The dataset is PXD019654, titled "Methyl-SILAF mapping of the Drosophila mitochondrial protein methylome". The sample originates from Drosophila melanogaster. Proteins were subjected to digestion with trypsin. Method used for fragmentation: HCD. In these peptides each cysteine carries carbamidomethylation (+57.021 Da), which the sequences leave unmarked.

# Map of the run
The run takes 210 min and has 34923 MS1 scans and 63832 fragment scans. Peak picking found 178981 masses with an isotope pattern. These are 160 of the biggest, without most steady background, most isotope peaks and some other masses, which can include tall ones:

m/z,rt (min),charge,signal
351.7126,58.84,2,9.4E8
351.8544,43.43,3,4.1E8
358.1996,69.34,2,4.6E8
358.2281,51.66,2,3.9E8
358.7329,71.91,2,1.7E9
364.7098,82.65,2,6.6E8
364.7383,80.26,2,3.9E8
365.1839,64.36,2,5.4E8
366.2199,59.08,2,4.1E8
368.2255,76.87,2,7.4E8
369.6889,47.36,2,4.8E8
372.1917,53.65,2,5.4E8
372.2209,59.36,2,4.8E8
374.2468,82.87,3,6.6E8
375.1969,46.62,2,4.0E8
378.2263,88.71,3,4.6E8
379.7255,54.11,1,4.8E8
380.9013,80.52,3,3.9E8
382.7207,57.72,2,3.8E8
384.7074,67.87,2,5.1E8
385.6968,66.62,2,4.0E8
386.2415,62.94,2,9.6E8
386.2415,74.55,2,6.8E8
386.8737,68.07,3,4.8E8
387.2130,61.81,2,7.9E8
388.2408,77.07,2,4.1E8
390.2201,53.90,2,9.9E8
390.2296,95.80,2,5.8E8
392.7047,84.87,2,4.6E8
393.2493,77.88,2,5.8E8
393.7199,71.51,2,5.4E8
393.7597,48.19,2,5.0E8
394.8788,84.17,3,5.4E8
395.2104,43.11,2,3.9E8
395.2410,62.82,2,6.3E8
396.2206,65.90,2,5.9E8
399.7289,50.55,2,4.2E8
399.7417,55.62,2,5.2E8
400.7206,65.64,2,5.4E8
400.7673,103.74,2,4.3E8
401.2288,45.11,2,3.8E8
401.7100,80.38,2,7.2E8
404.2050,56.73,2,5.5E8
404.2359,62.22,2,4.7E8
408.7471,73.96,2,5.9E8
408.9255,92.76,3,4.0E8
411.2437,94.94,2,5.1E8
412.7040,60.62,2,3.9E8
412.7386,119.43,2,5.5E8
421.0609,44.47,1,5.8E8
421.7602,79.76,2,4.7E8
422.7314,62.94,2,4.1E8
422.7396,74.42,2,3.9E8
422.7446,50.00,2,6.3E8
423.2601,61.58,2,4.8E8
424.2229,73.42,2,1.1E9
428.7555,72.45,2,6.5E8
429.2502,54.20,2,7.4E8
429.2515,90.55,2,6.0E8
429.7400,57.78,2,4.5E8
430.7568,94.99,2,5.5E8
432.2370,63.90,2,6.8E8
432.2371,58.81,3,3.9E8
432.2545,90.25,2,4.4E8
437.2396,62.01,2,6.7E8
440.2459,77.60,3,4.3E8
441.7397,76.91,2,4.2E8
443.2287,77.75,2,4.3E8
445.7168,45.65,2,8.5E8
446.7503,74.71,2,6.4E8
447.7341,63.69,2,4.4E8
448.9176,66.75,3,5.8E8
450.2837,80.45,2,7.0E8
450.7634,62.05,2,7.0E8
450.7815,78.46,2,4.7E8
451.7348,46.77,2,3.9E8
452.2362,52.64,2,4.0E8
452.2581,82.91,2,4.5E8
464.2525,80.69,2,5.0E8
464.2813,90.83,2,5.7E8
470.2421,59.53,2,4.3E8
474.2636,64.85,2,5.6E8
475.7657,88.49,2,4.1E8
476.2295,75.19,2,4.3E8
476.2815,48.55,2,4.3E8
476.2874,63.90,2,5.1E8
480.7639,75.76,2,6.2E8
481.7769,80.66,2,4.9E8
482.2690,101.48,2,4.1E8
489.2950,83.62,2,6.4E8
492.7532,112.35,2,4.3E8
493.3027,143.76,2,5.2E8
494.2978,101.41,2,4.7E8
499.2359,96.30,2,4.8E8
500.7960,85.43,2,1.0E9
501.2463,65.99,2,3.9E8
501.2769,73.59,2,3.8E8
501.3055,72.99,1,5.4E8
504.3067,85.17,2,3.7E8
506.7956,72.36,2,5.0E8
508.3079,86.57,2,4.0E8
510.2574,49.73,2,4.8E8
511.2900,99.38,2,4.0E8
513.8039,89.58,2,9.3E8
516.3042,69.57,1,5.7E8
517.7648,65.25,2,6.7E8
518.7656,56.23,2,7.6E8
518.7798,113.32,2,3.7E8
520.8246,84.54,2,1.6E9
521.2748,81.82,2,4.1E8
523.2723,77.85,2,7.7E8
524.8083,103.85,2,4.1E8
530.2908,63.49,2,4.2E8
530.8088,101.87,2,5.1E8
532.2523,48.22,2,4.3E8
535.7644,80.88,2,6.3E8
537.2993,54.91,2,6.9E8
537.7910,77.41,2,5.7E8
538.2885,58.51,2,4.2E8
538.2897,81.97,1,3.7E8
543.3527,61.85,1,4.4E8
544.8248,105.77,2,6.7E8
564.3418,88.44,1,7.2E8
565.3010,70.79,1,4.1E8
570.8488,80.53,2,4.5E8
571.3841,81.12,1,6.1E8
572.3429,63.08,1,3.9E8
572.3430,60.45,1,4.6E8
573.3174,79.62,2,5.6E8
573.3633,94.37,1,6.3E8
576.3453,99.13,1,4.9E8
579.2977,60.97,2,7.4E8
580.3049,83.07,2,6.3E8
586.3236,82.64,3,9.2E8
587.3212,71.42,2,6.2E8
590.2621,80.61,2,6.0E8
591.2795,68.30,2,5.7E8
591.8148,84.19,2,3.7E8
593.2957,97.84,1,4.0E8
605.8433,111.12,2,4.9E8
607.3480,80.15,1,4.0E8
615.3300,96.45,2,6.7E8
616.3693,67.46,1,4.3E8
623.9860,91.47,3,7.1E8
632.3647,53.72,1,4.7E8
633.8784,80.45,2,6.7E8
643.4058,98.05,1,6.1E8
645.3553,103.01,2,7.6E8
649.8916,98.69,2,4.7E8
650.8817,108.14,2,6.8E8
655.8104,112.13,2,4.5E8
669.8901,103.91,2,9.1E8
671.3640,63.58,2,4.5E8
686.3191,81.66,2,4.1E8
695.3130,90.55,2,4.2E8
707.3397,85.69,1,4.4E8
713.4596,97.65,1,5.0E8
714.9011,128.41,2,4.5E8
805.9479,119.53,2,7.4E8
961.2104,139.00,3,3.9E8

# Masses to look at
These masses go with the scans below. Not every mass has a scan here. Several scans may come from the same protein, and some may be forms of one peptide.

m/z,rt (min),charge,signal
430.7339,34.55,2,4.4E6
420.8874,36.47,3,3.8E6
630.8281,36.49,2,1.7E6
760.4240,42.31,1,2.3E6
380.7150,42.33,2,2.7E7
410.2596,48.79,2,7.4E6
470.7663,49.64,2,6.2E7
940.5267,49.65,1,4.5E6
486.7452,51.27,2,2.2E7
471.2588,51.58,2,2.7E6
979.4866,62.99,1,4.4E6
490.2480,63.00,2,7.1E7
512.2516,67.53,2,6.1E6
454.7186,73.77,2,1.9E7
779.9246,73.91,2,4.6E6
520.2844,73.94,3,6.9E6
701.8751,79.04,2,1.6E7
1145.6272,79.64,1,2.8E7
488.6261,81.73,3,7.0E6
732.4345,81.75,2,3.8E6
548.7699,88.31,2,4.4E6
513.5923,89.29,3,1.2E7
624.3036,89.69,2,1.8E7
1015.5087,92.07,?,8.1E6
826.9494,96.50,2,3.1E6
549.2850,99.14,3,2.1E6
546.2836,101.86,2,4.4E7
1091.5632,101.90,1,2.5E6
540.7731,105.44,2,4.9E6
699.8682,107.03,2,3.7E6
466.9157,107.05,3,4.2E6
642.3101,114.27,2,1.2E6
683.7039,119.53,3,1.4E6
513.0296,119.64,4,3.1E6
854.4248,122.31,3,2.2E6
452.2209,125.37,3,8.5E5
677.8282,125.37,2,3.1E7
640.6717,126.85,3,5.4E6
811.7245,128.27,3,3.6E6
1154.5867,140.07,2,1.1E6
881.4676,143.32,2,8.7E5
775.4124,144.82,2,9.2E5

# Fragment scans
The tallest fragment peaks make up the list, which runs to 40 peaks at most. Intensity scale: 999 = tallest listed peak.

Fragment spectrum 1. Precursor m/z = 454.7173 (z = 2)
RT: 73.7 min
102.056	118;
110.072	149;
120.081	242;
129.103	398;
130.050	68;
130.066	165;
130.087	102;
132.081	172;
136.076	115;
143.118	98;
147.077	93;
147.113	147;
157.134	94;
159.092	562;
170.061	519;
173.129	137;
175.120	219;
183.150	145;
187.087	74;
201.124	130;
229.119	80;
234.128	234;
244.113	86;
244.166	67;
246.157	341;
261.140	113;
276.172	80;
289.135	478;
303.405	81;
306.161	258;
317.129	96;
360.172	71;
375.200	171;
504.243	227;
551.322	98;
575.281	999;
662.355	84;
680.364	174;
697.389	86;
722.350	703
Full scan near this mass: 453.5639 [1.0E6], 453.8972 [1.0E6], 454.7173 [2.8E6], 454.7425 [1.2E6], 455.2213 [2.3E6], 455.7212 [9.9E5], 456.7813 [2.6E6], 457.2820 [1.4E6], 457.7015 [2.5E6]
What it could be:
  WFAEEAR	99%
Fragment matches: 575.28 y5, 722.35 y6, 159.09 immonium W, 246.16 y2, 306.16 a2, 120.08 immonium F, 504.24 y4, 175.12 y1, 375.20 y3, 102.06 immonium E, 244.11 y4-NH3++

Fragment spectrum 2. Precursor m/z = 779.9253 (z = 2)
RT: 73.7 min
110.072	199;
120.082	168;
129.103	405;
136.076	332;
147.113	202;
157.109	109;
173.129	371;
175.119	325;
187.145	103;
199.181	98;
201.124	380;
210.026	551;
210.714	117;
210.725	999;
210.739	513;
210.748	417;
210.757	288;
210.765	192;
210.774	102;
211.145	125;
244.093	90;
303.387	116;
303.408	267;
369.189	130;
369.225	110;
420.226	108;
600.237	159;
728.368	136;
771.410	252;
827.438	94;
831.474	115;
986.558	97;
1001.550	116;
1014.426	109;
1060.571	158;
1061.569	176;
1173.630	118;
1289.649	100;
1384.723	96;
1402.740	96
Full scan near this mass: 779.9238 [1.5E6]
What it could be:
  RIYGEIVPSASPNR	90%
Fragment matches: 136.08 immonium Y, 175.12 y1, 771.41 precursor-NH3++, 728.37 y7, 369.19 y3-NH3, 1173.63 b11, 831.47 b7, 157.11 y1-H2O, 1289.65 y12, 1384.72 b13, 1402.74 y13, 827.44 y8

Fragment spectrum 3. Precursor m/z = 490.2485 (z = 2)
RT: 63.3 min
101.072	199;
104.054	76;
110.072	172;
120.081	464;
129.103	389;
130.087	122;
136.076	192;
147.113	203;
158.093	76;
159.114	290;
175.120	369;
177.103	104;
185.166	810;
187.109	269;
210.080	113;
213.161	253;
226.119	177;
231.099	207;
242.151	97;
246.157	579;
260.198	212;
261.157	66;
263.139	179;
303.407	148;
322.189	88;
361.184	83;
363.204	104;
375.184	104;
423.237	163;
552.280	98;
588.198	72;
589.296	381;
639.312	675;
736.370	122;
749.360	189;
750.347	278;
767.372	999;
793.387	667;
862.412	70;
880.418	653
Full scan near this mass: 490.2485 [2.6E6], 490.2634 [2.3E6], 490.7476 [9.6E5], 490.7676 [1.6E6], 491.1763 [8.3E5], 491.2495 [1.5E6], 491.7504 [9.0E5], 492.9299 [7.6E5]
What it could be:
  VSGFVEDAR	99%
Fragment matches: 793.39 y7, 880.42 y8, 246.16 y2, 120.08 immonium F, 589.30 y5, 175.12 y1, 159.11 a2, 187.11 b2, 226.12 b3-H2O, 736.37 y6, 361.18 y3, 158.09 y1-NH3, 862.41 y8-H2O

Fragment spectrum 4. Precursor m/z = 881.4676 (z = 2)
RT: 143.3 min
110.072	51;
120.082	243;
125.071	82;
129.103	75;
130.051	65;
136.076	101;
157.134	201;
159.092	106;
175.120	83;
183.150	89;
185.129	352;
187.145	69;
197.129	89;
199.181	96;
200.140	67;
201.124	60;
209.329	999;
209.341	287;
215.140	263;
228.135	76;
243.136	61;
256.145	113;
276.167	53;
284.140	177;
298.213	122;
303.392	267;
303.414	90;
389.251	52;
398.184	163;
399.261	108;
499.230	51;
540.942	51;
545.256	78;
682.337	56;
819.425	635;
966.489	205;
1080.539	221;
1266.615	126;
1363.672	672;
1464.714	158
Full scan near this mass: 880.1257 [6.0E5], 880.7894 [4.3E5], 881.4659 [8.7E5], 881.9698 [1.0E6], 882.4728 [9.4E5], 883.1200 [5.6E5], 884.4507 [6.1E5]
What it could be:
  ALITPWNFPMAMITR	99%
Fragment matches: 1363.67 y11, 819.43 y7, 185.13 b2, 215.14 internal-IT, 120.08 immonium F, 1080.54 y9, 966.49 y8, 157.13 a2, 284.14 internal-PW, 398.18 internal-PWN, 1464.71 y12, 1266.62 y10, 298.21 b3, 256.15 internal-PW-CO, 399.26 b4, 159.09 immonium W, 197.13 internal-IT-H2O, 175.12 y1, 545.26 internal-PWNF, 187.15 internal-IT-CO, 682.34 y11++, 276.17 y2, 389.25 y3, 499.23 internal-TPWN

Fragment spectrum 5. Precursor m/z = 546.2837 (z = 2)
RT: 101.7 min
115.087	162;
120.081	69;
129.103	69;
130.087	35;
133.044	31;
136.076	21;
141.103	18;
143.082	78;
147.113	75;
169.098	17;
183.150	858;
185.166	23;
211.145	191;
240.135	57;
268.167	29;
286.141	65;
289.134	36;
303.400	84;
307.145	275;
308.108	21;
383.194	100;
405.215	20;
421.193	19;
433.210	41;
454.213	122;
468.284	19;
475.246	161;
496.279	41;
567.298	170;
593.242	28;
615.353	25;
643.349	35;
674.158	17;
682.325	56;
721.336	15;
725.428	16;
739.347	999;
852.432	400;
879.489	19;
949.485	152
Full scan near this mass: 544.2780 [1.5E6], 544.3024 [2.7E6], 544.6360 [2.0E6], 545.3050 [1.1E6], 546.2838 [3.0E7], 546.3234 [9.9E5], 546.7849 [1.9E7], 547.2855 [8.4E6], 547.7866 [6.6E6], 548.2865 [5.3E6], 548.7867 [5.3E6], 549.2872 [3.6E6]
What it could be:
  AAPIGDLFCK	99%
Fragment matches: 739.35 y6, 183.15 internal-PI-CO, 852.43 y7, 307.15 y2, 211.15 internal-PI, 567.30 y4, 115.09 a2, 475.25 y8++, 949.49 y8, 454.21 y3, 383.19 internal-PIGD, 143.08 b2, 147.11 y1, 129.10 y1-H2O, 120.08 immonium F, 286.14 internal-IGD, 240.14 b3, 682.33 y5, 433.21 internal-GDLF, 496.28 internal-PIGDL, 289.13 y2-H2O, 130.09 y1-NH3, 643.35 internal-PIGDLF, 133.04 immonium C(cam), 268.17 internal-PIG, 308.11 internal-FC, 421.19 internal-LFC, 141.10 internal-AP-CO, 169.10 internal-AP, 721.34 y6-H2O

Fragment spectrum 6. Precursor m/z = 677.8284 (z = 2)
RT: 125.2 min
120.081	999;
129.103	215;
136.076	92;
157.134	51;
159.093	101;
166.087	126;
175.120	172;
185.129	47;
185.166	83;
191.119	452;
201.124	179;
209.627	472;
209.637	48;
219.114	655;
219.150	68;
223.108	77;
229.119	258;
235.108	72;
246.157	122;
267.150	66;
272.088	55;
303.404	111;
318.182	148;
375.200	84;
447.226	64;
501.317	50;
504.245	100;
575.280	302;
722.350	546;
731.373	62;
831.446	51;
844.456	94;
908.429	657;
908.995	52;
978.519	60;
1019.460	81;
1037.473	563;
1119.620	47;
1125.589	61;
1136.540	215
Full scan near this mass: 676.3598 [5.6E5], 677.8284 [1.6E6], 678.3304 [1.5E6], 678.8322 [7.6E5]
Relative to scan 1, this peptide measures about 446.22 Da heavier. Recurring here: that scan's y1, y2, y3, y4, y5 and y6.
What it could be:
  AFVEWFAEEAR	99%
Fragment matches: 120.08 immonium F, 908.43 y7, 219.11 b2, 1037.47 y8, 722.35 y6, 191.12 a2, 575.28 y5, 229.12 internal-VE, 1136.54 y9, 201.12 internal-VE-CO, 175.12 y1, 318.18 b3, 246.16 y2, 159.09 immonium W, 504.25 y4, 375.20 y3, 1019.46 y8-H2O, 447.23 b4

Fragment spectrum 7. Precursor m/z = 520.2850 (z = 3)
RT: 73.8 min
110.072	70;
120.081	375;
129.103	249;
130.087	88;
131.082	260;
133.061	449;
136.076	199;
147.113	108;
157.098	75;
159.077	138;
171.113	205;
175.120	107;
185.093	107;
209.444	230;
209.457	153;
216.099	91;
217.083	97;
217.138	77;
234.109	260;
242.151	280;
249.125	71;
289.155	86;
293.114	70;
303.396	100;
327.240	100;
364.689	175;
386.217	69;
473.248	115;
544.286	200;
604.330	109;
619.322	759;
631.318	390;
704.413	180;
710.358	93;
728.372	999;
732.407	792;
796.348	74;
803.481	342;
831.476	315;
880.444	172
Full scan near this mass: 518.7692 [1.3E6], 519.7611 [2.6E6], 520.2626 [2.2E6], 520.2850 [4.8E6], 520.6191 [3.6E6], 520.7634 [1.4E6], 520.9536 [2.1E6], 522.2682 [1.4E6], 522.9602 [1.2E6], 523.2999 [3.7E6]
Same neutral mass as scan 2, at another charge and at about the same time. The peaks in common include that scan's b7, y1 and y7.
What it could be:
  RIYGEIVPSASPNR	99%
Fragment matches: 728.37 y7, 732.41 b6, 619.32 b5, 631.32 y6, 803.48 a7, 831.48 b7, 131.08 internal-SA-CO, 544.29 y5, 136.08 immonium Y, 704.41 a6, 364.69 y7++, 159.08 internal-SA, 473.25 y4, 185.09 internal-PS, 175.12 y1, 710.36 y7-H2O, 157.10 internal-PS-CO, 386.22 y3

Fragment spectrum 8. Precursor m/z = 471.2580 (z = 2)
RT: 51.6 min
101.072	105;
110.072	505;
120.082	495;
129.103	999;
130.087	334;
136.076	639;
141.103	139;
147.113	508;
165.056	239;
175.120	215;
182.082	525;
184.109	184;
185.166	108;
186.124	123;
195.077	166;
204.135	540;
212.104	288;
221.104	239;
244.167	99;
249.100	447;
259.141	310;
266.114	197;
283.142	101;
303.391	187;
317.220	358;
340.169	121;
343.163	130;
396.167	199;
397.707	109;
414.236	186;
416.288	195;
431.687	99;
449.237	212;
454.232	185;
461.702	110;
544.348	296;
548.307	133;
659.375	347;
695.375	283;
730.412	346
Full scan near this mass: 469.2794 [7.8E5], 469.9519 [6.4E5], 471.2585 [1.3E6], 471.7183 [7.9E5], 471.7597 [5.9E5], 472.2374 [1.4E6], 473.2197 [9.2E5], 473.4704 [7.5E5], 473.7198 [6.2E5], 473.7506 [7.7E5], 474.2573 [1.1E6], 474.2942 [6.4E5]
What it could be:
  NPAN[Deamidated]GAVIGK	99%
Fragment matches: 129.10 y1-H2O, 204.14 y2, 147.11 y1, 317.22 y3, 659.38 y7, 730.41 y8, 130.09 y1-NH3, 544.35 y6, 212.10 b2, 266.11 b3-NH3, 416.29 y4, 414.24 y9++, 184.11 a2, 195.08 b2-NH3, 343.16 internal-N[Deamidated]GAV, 186.12 y2-H2O, 283.14 b3, 244.17 y5++

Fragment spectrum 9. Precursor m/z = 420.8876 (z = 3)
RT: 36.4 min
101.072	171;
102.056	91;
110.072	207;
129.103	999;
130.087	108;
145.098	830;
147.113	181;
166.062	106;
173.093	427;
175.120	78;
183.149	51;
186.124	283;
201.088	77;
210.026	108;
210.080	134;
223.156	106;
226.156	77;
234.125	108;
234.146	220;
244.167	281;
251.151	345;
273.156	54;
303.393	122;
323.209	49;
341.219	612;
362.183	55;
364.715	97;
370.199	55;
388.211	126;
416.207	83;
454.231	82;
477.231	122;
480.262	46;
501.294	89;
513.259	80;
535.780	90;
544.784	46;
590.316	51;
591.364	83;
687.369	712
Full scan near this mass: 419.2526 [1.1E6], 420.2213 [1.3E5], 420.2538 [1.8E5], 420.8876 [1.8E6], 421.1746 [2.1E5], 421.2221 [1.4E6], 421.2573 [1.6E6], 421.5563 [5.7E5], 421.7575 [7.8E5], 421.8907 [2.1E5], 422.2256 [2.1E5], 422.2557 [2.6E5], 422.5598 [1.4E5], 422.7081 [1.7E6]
What it could be:
  TAESGKPINESK	99%
Fragment matches: 129.10 y1-H2O, 145.10 a2, 687.37 y6, 173.09 b2, 234.15 y2, 147.11 y1, 477.23 y4, 130.09 y1-NH3, 102.06 immonium E, 535.78 y10-H2O++, 454.23 internal-PINE, 273.16 internal-SGK, 590.32 y5, 480.26 y9++, 544.78 y10++

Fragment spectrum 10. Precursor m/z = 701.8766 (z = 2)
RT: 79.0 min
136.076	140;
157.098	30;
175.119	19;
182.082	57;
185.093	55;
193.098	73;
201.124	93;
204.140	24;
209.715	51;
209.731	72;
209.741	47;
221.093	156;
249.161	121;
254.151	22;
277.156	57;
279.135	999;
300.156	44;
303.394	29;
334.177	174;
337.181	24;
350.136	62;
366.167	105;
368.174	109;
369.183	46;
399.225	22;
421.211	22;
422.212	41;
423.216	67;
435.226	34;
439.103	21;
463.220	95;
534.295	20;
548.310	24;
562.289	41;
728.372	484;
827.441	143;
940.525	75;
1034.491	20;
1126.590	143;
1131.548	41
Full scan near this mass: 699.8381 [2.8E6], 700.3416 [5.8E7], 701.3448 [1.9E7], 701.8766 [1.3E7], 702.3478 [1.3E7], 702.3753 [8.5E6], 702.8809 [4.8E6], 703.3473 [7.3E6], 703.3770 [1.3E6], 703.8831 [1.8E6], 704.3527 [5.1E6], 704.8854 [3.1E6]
Relative to scan 7, the neutral mass is about 156.09 Da lighter. The peaks in common include scan 7's y1 and y7. Shifted by that mass: that scan's b5 to 463.22 (b4 here).
What it could be:
  IYGEIVPSASPNR	90%
Fragment matches: 728.37 y7, 334.18 b3, 827.44 y8, 1126.59 y11, 136.08 immonium Y, 249.16 a2, 463.22 b4, 940.53 y9, 350.14 internal-YGE, 277.16 b2, 300.16 internal-GEI, 435.23 a4, 399.23 internal-GEIV, 175.12 y1

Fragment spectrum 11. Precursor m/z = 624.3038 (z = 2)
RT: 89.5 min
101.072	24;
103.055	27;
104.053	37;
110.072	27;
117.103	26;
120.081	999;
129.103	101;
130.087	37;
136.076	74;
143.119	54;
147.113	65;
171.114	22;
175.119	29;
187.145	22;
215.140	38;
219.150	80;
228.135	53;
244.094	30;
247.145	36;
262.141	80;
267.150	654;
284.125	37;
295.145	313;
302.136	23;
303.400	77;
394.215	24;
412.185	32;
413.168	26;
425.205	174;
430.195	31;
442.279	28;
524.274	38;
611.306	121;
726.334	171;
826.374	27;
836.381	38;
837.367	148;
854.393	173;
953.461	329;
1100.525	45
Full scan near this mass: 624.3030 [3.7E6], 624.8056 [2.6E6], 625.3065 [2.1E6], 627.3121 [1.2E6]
What it could be:
  FFVQDSVYDK	99%
Fragment matches: 120.08 immonium F, 267.15 a2, 953.46 y8, 295.15 b2, 425.21 y3, 854.39 y7, 726.33 y6, 837.37 y7-NH3, 611.31 y5, 129.10 y1-H2O, 262.14 y2, 219.15 internal-FV-CO, 136.08 immonium Y, 147.11 y1, 228.14 internal-VQ, 1100.53 y9, 524.27 y4, 836.38 y7-H2O, 284.13 internal-DSV-H2O, 130.09 y1-NH3, 247.15 internal-FV, 430.20 internal-VQDS, 244.09 internal-QD, 394.22 b3, 101.07 immonium Q, 302.14 internal-DSV

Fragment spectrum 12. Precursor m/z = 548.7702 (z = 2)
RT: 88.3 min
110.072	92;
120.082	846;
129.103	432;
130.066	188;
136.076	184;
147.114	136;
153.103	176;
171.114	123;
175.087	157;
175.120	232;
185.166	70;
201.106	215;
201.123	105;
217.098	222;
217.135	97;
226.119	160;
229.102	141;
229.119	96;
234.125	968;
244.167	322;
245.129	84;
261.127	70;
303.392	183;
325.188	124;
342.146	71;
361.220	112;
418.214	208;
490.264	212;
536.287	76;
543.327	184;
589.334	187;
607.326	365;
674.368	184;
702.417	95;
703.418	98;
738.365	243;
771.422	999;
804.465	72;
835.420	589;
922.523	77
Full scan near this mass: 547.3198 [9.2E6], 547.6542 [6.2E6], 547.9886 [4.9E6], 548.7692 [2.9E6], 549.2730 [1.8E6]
What it could be:
  NFPMAM[Oxidation]ITR	99%
Fragment matches: 771.42 y7-CH4SO, 234.13 a2, 120.08 immonium F, 835.42 y7, 607.33 y5, 738.37 y6, 175.12 y1, 418.21 y7++, 543.33 y5-CH4SO, 674.37 y6-CH4SO, 536.29 y4, 342.15 b3-NH3

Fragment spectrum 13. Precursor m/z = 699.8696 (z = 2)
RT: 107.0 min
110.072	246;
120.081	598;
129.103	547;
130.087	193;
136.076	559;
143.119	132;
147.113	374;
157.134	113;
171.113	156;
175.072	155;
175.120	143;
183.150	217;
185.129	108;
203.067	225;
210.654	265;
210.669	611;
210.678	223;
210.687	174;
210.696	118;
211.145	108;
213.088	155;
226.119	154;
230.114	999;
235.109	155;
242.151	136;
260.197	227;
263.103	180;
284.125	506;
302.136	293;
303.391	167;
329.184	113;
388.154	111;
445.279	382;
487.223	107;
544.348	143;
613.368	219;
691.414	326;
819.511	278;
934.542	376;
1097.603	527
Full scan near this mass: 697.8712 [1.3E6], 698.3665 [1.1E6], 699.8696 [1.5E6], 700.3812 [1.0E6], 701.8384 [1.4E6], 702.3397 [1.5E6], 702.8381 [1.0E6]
What it could be:
  DSVYDKFVGQLK	99%
Fragment matches: 120.08 immonium F, 136.08 immonium Y, 129.10 y1-H2O, 1097.60 y9, 284.13 b3-H2O, 445.28 y4, 934.54 y8, 147.11 y1, 691.41 y6, 302.14 b3, 819.51 y7, 260.20 y2, 203.07 b2, 130.09 y1-NH3, 175.07 a2, 544.35 y5, 242.15 internal-QL

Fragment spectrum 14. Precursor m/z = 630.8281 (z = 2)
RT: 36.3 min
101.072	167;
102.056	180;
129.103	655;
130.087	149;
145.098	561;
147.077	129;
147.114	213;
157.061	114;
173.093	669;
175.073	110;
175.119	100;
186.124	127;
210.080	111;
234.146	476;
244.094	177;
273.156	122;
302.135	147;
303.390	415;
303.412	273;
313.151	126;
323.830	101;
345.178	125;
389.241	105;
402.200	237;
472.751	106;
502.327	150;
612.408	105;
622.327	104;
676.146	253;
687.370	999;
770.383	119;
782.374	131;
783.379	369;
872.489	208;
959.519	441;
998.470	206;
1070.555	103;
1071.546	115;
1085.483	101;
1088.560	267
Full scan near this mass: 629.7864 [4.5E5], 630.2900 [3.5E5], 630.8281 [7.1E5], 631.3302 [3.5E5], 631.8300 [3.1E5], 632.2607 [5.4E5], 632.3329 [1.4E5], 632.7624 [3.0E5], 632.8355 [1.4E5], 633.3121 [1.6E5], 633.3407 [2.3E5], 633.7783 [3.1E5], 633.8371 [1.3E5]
The same neutral mass as scan 9, in a different charge state and at about the same time. Recurring here: that scan's b2, y1, y2 and y6.
What it could be:
  TAESGKPINESK	99%
Fragment matches: 687.37 y6, 173.09 b2, 129.10 y1-H2O, 145.10 a2, 234.15 y2, 959.52 y9, 1088.56 y10, 402.20 internal-ESGK, 147.11 y1, 872.49 y8, 102.06 immonium E, 244.09 internal-NE, 130.09 y1-NH3, 302.14 b3, 186.12 internal-GK, 345.18 y3-H2O, 273.16 internal-SGK, 1071.55 y10-NH3, 1070.56 y10-H2O

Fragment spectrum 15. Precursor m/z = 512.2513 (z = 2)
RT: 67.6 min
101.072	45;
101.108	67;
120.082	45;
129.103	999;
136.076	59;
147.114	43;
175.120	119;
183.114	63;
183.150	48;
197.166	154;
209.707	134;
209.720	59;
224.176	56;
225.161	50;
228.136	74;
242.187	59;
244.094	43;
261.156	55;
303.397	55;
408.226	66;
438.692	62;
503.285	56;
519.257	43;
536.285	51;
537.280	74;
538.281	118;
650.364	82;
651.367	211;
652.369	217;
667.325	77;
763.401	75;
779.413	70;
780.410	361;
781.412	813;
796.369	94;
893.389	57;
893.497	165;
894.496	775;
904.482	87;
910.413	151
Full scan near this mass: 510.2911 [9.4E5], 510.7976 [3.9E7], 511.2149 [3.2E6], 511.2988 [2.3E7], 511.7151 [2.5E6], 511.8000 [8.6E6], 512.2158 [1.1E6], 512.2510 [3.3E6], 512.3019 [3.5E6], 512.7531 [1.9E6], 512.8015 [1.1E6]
What it could be:
  INEMQFNK	90%
Fragment matches: 129.10 y1-H2O, 910.41 y7, 796.37 y6, 667.33 y5, 228.14 b2, 101.11 immonium K, 408.23 y3, 893.39 y7-NH3, 261.16 y2, 536.29 y4, 120.08 immonium F, 101.07 immonium Q, 519.26 y4-NH3, 147.11 y1

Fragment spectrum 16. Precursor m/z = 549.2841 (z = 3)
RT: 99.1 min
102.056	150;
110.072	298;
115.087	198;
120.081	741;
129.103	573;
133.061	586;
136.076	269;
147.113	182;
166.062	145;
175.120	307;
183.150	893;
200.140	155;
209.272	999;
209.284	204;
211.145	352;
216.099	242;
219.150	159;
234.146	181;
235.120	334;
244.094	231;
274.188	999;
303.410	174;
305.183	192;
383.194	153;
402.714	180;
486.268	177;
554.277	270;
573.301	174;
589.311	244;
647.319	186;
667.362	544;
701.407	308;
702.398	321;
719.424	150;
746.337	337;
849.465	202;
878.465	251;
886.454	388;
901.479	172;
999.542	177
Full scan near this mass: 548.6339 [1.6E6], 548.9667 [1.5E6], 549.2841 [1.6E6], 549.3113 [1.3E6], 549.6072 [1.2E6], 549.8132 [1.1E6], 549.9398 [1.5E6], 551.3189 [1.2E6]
What it could be:
  AAPIGDLFCKSPDVR	90%
Fragment matches: 274.19 y2, 120.08 immonium F, 175.12 y1, 115.09 a2, 647.32 y11++, 486.27 y4, 573.30 y5, 383.19 internal-PIGD
Further peaks fit a co-eluting peptide: KPEEFDPHLTFMR (3+), giving 554.28 y4, 667.36 y5, 746.34 b6, 901.48 y7

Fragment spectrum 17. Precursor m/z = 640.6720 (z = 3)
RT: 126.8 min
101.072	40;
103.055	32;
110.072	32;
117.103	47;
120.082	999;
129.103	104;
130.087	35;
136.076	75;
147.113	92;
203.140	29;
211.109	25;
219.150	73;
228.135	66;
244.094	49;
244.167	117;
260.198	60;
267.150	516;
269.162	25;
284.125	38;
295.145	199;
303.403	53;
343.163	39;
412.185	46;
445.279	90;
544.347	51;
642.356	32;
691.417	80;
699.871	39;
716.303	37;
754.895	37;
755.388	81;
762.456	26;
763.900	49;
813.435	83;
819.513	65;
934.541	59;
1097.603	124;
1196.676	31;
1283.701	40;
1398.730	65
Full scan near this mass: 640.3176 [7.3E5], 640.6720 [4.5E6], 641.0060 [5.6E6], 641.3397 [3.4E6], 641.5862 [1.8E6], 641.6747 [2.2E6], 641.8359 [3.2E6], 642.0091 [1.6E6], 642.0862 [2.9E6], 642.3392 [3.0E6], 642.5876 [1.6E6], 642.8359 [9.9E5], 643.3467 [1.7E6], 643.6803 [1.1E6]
Compared with scan 13, the neutral mass is about 521.27 Da heavier. The peaks in common include that scan's y1, y2, y4, y5, y6, y7, y8 and y9.
What it could be:
  FFVQDSVYDKFVGQLK	99%
Fragment matches: 120.08 immonium F, 267.15 a2, 295.15 b2, 1097.60 y9, 129.10 y1-H2O, 147.11 y1, 445.28 y4, 813.44 y14++, 755.39 y13-NH3++, 691.42 y6, 136.08 immonium Y, 228.14 internal-VQ, 1398.73 y12, 819.51 y7, 260.20 y2, 934.54 y8, 544.35 y5, 244.09 internal-QD, 763.90 y13++, 101.07 immonium Q, 1283.70 y11, 343.16 internal-VQD, 699.87 y12++, 754.90 y13-H2O++, 130.09 y1-NH3, 642.36 y11++, 1196.68 y10

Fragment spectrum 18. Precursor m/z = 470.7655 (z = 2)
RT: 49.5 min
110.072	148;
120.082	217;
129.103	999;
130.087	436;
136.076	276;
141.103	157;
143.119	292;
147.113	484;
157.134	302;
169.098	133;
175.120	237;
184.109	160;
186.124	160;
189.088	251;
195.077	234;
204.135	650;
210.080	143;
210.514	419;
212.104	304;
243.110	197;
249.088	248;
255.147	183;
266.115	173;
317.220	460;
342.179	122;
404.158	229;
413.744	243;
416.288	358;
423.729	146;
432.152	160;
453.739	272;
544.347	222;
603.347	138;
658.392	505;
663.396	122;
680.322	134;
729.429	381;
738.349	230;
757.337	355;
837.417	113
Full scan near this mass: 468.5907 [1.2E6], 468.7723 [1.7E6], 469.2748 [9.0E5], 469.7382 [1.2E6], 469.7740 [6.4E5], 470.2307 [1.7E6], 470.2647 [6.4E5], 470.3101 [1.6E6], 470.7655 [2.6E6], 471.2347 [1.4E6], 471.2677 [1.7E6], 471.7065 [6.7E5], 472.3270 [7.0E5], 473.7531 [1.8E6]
Compared with scan 8, this peptide measures about 0.99 Da lighter. Shared peaks include that scan's b2, y1, y2, y3, y4 and y6. Shifted by that mass, divided by the ion's charge: that scan's y7 to 658.39, y8 to 729.43, y9++ to 413.74.
What it could be:
  NPANGAVIGK	99%
Fragment matches: 129.10 y1-H2O, 204.14 y2, 658.39 y7, 147.11 y1, 317.22 y3, 130.09 y1-NH3, 729.43 y8, 416.29 y4, 212.10 b2, 413.74 y9++, 195.08 b2-NH3, 544.35 y6, 243.11 internal-ANG, 255.15 a3, 266.12 b3-NH3, 184.11 a2, 186.12 y2-H2O, 141.10 internal-PA-CO, 169.10 internal-PA, 342.18 internal-NGAV

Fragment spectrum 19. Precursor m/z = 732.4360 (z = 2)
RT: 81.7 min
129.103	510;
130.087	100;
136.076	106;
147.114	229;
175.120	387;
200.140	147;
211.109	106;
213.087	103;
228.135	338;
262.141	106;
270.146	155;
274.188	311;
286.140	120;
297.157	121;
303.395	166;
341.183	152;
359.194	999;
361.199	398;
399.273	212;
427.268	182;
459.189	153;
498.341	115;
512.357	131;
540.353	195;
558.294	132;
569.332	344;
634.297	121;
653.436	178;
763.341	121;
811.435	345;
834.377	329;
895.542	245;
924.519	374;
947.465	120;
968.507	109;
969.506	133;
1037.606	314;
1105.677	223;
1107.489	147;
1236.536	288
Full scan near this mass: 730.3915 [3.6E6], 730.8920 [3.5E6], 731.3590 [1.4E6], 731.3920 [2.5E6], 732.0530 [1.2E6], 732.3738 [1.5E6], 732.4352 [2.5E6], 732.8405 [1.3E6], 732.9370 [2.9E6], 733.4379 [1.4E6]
What it could be:
  KANIILGGQPLPDK	99%
Fragment matches: 359.19 y3, 129.10 y1-H2O, 924.52 y9, 811.44 y8, 569.33 y5, 228.14 internal-NI, 1037.61 y10, 895.54 b9, 147.11 y1, 1105.68 b11, 399.27 a4, 540.35 b5, 427.27 b4, 653.44 b6, 341.18 y3-H2O, 200.14 b2, 512.36 a5, 297.16 b3-NH3, 262.14 y2, 213.09 internal-PD, 130.09 y1-NH3

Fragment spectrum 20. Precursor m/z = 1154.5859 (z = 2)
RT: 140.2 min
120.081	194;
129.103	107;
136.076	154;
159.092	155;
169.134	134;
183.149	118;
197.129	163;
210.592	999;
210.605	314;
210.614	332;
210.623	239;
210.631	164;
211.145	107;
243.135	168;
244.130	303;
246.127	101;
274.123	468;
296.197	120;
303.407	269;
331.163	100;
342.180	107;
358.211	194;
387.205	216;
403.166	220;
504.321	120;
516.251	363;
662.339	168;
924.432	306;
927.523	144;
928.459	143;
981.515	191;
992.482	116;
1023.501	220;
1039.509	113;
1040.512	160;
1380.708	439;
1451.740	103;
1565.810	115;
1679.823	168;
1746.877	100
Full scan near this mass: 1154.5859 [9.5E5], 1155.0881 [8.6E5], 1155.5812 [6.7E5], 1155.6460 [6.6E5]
What it could be:
  ICLELGGNAPFIVFDSADIEK	99%
Fragment matches: 274.12 b2, 1380.71 y12, 516.25 b4, 924.43 y8, 1023.50 y9, 403.17 internal-CLE, 387.21 b3, 358.21 internal-PFI, 120.08 immonium F, 662.34 y6, 1679.82 y16, 928.46 b9, 129.10 y1-H2O, 342.18 internal-LGGN, 1451.74 y13, 246.13 a2

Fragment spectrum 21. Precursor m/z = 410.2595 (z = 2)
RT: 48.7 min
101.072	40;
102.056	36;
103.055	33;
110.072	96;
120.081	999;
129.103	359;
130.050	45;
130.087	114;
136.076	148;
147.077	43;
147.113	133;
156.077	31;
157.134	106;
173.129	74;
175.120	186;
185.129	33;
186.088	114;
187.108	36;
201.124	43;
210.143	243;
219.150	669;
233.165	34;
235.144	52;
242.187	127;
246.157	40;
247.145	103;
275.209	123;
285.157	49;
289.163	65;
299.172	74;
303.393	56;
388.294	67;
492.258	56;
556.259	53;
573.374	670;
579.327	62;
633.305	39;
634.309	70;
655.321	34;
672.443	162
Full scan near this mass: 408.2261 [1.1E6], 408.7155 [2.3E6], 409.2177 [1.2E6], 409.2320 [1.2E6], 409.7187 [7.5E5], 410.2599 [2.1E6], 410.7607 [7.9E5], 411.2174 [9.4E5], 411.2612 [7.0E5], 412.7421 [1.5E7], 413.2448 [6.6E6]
What it could be:
  FVGQLKK	99%
Fragment matches: 120.08 immonium F, 573.37 y5, 219.15 a2, 129.10 y1-H2O, 672.44 y6, 147.11 y1, 242.19 internal-LK, 275.21 y2, 186.09 internal-GQ, 130.09 y1-NH3, 247.15 b2, 299.17 internal-GQL, 388.29 y3, 285.16 internal-VGQ, 101.07 immonium Q

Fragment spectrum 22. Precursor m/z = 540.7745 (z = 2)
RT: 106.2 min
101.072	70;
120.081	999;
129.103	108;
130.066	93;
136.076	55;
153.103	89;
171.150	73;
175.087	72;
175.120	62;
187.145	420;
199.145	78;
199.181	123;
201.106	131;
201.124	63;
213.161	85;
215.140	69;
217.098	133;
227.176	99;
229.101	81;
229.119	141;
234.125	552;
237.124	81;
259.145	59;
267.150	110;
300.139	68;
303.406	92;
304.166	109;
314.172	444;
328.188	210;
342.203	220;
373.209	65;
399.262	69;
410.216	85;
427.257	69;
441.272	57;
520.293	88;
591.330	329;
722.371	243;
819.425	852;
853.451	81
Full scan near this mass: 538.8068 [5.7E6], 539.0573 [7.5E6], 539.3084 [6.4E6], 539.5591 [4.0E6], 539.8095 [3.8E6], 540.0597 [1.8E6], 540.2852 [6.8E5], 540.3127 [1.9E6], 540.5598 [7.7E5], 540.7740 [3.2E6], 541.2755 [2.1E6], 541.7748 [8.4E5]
Against scan 12, the neutral mass is about 15.99 Da lighter. Recurring here: that scan's y1. Moved by the same mass, divided by the ion's charge: scan 12's y4 to 520.29, y5 to 591.33, y6 to 722.37, y7 to 819.43, y7++ to 410.22.
What it could be:
  NFPMAMITR	99%
Fragment matches: 120.08 immonium F, 819.43 y7, 234.13 a2, 187.15 internal-IT-CO, 591.33 y5, 722.37 y6, 201.11 internal-PM-CO, 520.29 y4, 410.22 y7++, 229.10 internal-PM, 215.14 internal-IT, 300.14 internal-PMA, 175.12 y1

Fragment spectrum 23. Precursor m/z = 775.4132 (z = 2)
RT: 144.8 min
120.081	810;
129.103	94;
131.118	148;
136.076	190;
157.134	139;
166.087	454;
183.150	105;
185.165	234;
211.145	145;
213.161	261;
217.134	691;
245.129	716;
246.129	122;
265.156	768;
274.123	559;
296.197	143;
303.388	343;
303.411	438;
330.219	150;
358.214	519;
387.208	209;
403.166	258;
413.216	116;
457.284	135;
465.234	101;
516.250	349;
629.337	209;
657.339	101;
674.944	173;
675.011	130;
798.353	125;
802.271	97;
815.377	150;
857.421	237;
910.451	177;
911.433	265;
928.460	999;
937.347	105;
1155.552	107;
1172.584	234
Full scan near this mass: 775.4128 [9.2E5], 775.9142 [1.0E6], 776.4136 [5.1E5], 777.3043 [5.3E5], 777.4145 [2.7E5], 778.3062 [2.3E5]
Against scan 20, this peptide measures about 758.35 Da lighter. Shared peaks include that scan's b2, b3, b4 and b9. Shifted by that mass: that scan's y8 to 166.09 (y1 here), y9 to 265.16 (y2 here).
What it could be:
  ICLELGGNAPFIVF	99%
Fragment matches: 928.46 b9, 120.08 immonium F, 265.16 y2, 245.13 internal-PF, 217.13 internal-PF-CO, 274.12 b2, 358.21 internal-PFI, 166.09 y1, 516.25 b4, 911.43 b9-NH3, 213.16 internal-IV, 403.17 internal-CLE, 857.42 b8, 185.17 internal-IV-CO, 1172.58 b11, 387.21 b3, 629.34 b5, 910.45 b9-H2O, 457.28 internal-PFIV, 246.13 a2, 1155.55 b11-NH3

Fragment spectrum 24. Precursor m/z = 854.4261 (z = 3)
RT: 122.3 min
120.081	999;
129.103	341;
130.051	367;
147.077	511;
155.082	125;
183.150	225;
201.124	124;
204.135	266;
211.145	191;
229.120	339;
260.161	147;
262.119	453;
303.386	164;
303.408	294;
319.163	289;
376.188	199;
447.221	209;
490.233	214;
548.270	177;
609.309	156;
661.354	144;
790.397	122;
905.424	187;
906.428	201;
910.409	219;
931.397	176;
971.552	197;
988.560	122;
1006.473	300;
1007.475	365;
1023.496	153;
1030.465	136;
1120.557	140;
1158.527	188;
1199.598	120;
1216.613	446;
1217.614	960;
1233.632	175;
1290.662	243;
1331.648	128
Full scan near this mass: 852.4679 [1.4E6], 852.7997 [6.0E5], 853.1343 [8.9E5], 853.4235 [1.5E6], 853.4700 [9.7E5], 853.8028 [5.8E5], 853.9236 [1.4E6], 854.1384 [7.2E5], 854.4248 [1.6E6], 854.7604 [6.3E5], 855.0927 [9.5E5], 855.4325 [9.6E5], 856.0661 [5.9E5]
What it could be:
  KIGDGQGCDVQIGPLINEMQFNK	90%
Fragment matches: 120.08 immonium F, 1216.61 y10-NH3, 1007.48 y8-NH3 13C, 129.10 y1-H2O, 1006.47 y8-NH3, 1290.66 y11, 910.41 y7, 1158.53 b11, 931.40 b9, 1233.63 y10, 1023.50 y8, 1030.47 b10

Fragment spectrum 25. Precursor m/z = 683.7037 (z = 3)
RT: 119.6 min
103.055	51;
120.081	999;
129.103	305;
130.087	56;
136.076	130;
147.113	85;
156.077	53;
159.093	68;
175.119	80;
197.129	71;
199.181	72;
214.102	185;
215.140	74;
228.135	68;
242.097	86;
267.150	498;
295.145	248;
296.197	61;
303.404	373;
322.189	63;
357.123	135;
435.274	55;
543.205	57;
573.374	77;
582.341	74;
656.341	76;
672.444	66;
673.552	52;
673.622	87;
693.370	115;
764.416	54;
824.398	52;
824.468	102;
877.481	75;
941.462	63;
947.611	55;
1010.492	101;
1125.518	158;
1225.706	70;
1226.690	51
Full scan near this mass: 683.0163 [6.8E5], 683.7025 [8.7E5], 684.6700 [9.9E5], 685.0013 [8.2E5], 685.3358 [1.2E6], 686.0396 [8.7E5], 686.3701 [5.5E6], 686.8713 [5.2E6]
What it could be:
  FFVQDSVYDKFVGQLKK selected as M+1	90%
Fragment matches: 120.08 immonium F, 267.15 a2, 129.10 y1-H2O, 295.15 b2, 136.08 immonium Y, 147.11 y1, 573.37 y5, 877.48 y15++, 1225.71 y10, 228.14 internal-VQ, 672.44 y6, 130.09 y1-NH3, 947.61 y8

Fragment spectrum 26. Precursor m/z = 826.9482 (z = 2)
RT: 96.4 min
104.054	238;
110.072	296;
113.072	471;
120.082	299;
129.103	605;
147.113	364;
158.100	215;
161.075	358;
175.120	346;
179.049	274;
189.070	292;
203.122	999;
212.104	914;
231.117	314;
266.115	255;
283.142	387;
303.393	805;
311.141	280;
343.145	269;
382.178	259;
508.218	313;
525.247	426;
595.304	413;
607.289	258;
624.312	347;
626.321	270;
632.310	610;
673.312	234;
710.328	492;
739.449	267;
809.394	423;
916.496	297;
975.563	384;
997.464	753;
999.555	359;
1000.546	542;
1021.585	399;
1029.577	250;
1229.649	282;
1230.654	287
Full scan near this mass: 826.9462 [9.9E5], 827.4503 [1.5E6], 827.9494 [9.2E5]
Relative to scan 18, this peptide measures about 712.37 Da heavier. Recurring here: scan 18's b2. Moved by the same mass: scan 18's y2 to 916.50 (y9 here), y3 to 1029.58 (y10 here).
What it could be:
  NPANGAVIGKVPNMTVA	90%
Fragment matches: 212.10 b2, 632.31 y6, 525.25 b6, 1021.59 b11, 283.14 b3, 624.31 b7, 508.22 b6-NH3, 916.50 y9, 343.15 internal-PNM, 607.29 b7-NH3, 266.12 b3-NH3, 1029.58 y10, 104.05 immonium M

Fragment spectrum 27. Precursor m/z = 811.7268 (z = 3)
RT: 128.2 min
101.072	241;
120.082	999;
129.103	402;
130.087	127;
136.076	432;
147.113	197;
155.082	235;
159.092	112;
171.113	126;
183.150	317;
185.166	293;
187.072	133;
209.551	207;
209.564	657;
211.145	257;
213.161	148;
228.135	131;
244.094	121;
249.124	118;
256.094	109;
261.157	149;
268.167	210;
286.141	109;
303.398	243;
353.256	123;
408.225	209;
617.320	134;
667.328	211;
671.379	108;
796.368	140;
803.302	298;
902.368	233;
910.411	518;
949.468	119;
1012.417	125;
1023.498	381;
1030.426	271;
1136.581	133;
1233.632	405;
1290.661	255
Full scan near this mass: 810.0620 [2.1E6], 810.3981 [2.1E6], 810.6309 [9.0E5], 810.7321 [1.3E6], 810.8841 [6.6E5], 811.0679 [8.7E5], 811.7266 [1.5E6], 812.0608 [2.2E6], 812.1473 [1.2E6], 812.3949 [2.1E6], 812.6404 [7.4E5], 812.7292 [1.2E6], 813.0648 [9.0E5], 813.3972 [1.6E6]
Relative to scan 24, the neutral mass is about 128.10 Da lighter. Recurring here: scan 24's y7, y8, y10 and y11. Shifted by that mass: scan 24's b9 to 803.30 (b8 here), b10 to 902.37 (b9 here), b11 to 1030.43 (b10 here).
What it could be:
  IGDGQGCDVQIGPLINEMQFNK	99%
Fragment matches: 120.08 immonium F, 910.41 y7, 1233.63 y10, 129.10 y1-H2O, 1023.50 y8, 183.15 internal-PL-CO, 803.30 b8, 1030.43 b10, 211.15 internal-PL, 1290.66 y11, 101.07 immonium Q, 155.08 internal-GP, 902.37 b9, 667.33 y5, 268.17 internal-IGP, 408.23 y3, 147.11 y1, 261.16 y2, 796.37 y6, 617.32 y10++, 1136.58 y9, 228.14 internal-VQ, 130.09 y1-NH3, 171.11 b2, 1012.42 b10-H2O, 244.09 internal-NE, 286.14 b3

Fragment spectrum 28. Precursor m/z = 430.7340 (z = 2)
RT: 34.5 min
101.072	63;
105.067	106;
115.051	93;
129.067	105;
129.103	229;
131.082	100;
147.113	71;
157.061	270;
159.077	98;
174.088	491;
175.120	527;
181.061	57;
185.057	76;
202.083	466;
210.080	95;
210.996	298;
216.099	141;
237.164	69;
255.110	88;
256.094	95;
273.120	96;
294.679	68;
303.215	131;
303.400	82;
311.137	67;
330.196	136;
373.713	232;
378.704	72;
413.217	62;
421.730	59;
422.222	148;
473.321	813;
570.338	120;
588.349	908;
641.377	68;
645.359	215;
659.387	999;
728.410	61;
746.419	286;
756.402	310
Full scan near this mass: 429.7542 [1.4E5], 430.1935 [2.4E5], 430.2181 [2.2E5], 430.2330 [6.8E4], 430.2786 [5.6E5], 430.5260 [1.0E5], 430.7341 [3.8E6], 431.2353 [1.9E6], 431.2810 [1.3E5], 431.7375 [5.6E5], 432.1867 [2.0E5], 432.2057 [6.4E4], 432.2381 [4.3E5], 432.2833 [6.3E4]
What it could be:
  NSADGIKR	99%
Fragment matches: 659.39 y6, 588.35 y5, 473.32 y4, 175.12 y1, 174.09 a2, 202.08 b2, 746.42 y7, 373.71 y7++, 422.22 precursor-NH3++, 330.20 y6++, 303.22 y2, 570.34 y5-H2O, 131.08 internal-SA-CO, 159.08 internal-SA, 273.12 b3, 256.09 b3-NH3, 255.11 b3-H2O, 185.06 b2-NH3, 237.16 y4++, 294.68 y5++, 641.38 y6-H2O, 728.41 y7-H2O, 421.73 precursor-H2O++

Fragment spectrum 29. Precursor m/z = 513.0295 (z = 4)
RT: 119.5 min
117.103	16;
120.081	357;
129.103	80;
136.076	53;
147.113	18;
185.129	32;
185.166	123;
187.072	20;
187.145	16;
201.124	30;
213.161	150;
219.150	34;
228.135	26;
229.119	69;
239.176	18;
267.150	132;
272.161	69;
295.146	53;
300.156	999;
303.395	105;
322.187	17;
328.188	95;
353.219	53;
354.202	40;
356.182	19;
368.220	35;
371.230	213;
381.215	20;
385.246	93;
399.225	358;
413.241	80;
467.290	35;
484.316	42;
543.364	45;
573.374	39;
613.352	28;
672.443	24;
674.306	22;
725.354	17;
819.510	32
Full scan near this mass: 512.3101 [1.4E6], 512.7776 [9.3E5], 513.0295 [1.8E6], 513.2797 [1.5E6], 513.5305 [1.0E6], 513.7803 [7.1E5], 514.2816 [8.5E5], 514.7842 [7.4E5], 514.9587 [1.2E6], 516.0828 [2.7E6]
What it could be:
  FFVQDSVYDKFVGQLKK selected as M+1	90%
Fragment matches: 120.08 immonium F, 267.15 a2, 129.10 y1-H2O, 136.08 immonium Y, 295.15 b2, 573.37 y5, 819.51 y7, 613.35 y10++, 672.44 y6, 147.11 y1

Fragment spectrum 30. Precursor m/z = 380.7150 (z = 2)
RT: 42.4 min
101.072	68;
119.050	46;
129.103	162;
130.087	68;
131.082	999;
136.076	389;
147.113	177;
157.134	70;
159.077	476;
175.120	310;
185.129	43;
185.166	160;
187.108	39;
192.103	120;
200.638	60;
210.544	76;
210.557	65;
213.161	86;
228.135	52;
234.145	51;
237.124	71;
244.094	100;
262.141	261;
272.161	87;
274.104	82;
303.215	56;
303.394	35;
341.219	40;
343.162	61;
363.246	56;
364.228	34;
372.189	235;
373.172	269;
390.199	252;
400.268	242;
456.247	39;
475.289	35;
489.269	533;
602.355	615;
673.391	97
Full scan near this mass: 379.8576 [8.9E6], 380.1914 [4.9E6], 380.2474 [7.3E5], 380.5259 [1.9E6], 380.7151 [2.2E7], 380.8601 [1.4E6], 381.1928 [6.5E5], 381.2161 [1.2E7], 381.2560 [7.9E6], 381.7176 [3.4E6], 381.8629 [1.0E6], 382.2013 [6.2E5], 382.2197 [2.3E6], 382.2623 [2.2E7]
What it could be:
  SALVQDK	99%
Fragment matches: 131.08 a2, 602.36 y5, 489.27 y4, 159.08 b2, 373.17 y3-NH3, 262.14 y2, 390.20 y3, 372.19 y3-H2O, 147.11 y1, 129.10 y1-H2O, 185.17 internal-LV-CO, 244.09 internal-QD, 673.39 y6, 272.16 b3, 213.16 internal-LV, 157.13 internal-AL-CO, 101.07 immonium Q, 130.09 y1-NH3, 343.16 internal-VQD, 228.14 internal-VQ, 185.13 internal-AL, 341.22 internal-LVQ, 456.25 internal-LVQD

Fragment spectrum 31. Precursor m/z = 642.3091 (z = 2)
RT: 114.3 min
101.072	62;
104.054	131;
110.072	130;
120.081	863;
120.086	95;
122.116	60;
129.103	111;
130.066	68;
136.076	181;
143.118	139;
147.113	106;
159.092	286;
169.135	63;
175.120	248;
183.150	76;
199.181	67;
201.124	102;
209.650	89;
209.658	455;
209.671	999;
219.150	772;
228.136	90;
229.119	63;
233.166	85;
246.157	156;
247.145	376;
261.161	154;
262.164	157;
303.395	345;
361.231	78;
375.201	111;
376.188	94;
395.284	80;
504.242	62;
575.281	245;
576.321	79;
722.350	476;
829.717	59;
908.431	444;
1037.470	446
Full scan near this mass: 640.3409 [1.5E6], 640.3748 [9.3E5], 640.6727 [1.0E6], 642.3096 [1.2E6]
Relative to scan 6, the neutral mass is about 71.04 Da lighter. Recurring here: that scan's y1, y2, y3, y4, y5, y6, y7 and y8. Moved by the same mass: scan 6's b3 to 247.15 (b2 here), b4 to 376.19 (b3 here).
What it could be:
  FVEWFAEEAR	99%
Fragment matches: 120.08 immonium F, 219.15 a2, 722.35 y6, 1037.47 y8, 908.43 y7, 247.15 b2, 159.09 immonium W, 175.12 y1, 575.28 y5, 246.16 y2, 375.20 y3, 201.12 internal-VE-CO, 376.19 b3, 229.12 internal-VE, 504.24 y4

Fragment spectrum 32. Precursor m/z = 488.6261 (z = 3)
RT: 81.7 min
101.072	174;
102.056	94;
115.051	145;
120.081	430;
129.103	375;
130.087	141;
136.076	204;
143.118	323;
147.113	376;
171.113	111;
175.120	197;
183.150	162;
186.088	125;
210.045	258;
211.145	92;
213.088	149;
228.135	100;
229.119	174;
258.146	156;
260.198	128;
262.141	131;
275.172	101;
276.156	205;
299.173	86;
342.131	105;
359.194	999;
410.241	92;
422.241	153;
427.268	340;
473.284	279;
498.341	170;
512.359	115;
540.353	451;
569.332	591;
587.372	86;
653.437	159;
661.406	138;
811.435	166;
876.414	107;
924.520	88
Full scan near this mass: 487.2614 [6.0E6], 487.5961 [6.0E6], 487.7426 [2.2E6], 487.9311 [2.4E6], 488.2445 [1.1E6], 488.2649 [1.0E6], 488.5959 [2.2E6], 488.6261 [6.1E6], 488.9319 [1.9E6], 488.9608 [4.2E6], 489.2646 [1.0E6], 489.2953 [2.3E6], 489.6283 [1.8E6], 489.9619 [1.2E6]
The same neutral mass as scan 19, at another charge and at about the same time. Shared peaks include scan 19's b5, b6, y1, y2, y3, y5, y8 and y9.
What it could be:
  KANIILGGQPLPDK	99%
Fragment matches: 359.19 y3, 569.33 y5, 540.35 b5, 147.11 y1, 129.10 y1-H2O, 427.27 b4, 143.12 internal-LG-CO, 101.07 immonium Q, 811.44 y8, 183.15 internal-PL-CO, 653.44 b6, 213.09 internal-PD, 115.05 internal-GG, 130.09 y1-NH3, 262.14 y2, 186.09 internal-AN, 512.36 a5, 171.11 internal-LG, 228.14 internal-NI, 211.15 internal-PL, 410.24 b4-NH3, 924.52 y9, 299.17 internal-ANI

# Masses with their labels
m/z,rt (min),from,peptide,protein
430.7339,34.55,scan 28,NSADGIKR,Ssadh
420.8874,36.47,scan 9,TAESGKPINESK,Ssadh
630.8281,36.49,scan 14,TAESGKPINESK,Ssadh
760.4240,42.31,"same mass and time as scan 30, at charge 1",SALVQDK,Ssadh
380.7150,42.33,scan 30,SALVQDK,Ssadh
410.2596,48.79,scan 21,FVGQLKK,Ssadh
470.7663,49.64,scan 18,NPANGAVIGK,Ssadh
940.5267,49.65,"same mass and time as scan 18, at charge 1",NPANGAVIGK,Ssadh
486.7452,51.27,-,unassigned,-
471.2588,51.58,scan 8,NPAN[Deamidated]GAVIGK,Ssadh
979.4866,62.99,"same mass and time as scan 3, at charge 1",VSGFVEDAR,Ssadh
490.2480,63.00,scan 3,VSGFVEDAR,Ssadh
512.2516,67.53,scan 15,INEMQFNK,Ssadh
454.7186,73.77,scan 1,WFAEEAR,Ssadh
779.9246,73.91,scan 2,RIYGEIVPSASPNR,Ssadh
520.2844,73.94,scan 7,RIYGEIVPSASPNR,Ssadh
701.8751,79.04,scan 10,IYGEIVPSASPNR,Ssadh
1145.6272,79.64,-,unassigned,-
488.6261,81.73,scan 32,KANIILGGQPLPDK,Ssadh
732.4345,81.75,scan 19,KANIILGGQPLPDK,Ssadh
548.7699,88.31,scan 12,NFPMAM[Oxidation]ITR,Ssadh
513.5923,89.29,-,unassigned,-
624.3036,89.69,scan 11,FFVQDSVYDK,Ssadh
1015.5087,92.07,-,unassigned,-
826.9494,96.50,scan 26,NPANGAVIGKVPNMTVA,Ssadh
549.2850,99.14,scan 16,AAPIGDLFCKSPDVR,Ssadh
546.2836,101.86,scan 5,AAPIGDLFCK,Ssadh
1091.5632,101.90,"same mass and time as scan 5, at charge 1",AAPIGDLFCK,Ssadh
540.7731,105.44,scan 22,NFPMAMITR,Ssadh
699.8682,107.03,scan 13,DSVYDKFVGQLK,Ssadh
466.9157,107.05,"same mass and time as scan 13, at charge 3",DSVYDKFVGQLK,Ssadh
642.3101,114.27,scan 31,FVEWFAEEAR,Ssadh
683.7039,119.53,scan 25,FFVQDSVYDKFVGQLKK selected as M+1,Ssadh
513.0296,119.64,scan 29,FFVQDSVYDKFVGQLKK selected as M+1,Ssadh
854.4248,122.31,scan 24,KIGDGQGCDVQIGPLINEMQFNK,Ssadh
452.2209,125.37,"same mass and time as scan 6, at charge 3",AFVEWFAEEAR,Ssadh
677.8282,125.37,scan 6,AFVEWFAEEAR,Ssadh
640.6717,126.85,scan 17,FFVQDSVYDKFVGQLK,Ssadh
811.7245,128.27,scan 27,IGDGQGCDVQIGPLINEMQFNK,Ssadh
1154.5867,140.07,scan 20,ICLELGGNAPFIVFDSADIEK,Ssadh
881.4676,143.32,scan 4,ALITPWNFPMAMITR,Ssadh
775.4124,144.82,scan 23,ICLELGGNAPFIVF,Ssadh

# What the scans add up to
- Scans 1, 2, 3, 4, 5, 6, 7, 8, 9, 10, 11, 12, 13, 14, 15, 16, 17, 18, 19, 20, 21, 22, 23, 24, 25, 26, 27, 28, 29, 30, 31 and 32: 26 peptides of Succinate-semialdehyde dehydrogenase (Ssadh, Q9VBP6). These scans cover residues 24-30, 51-67, 116-127, 135-159, 172-186, 235-249, 266-294, 317-333, 339-370 and 373-386 of its 509 residues.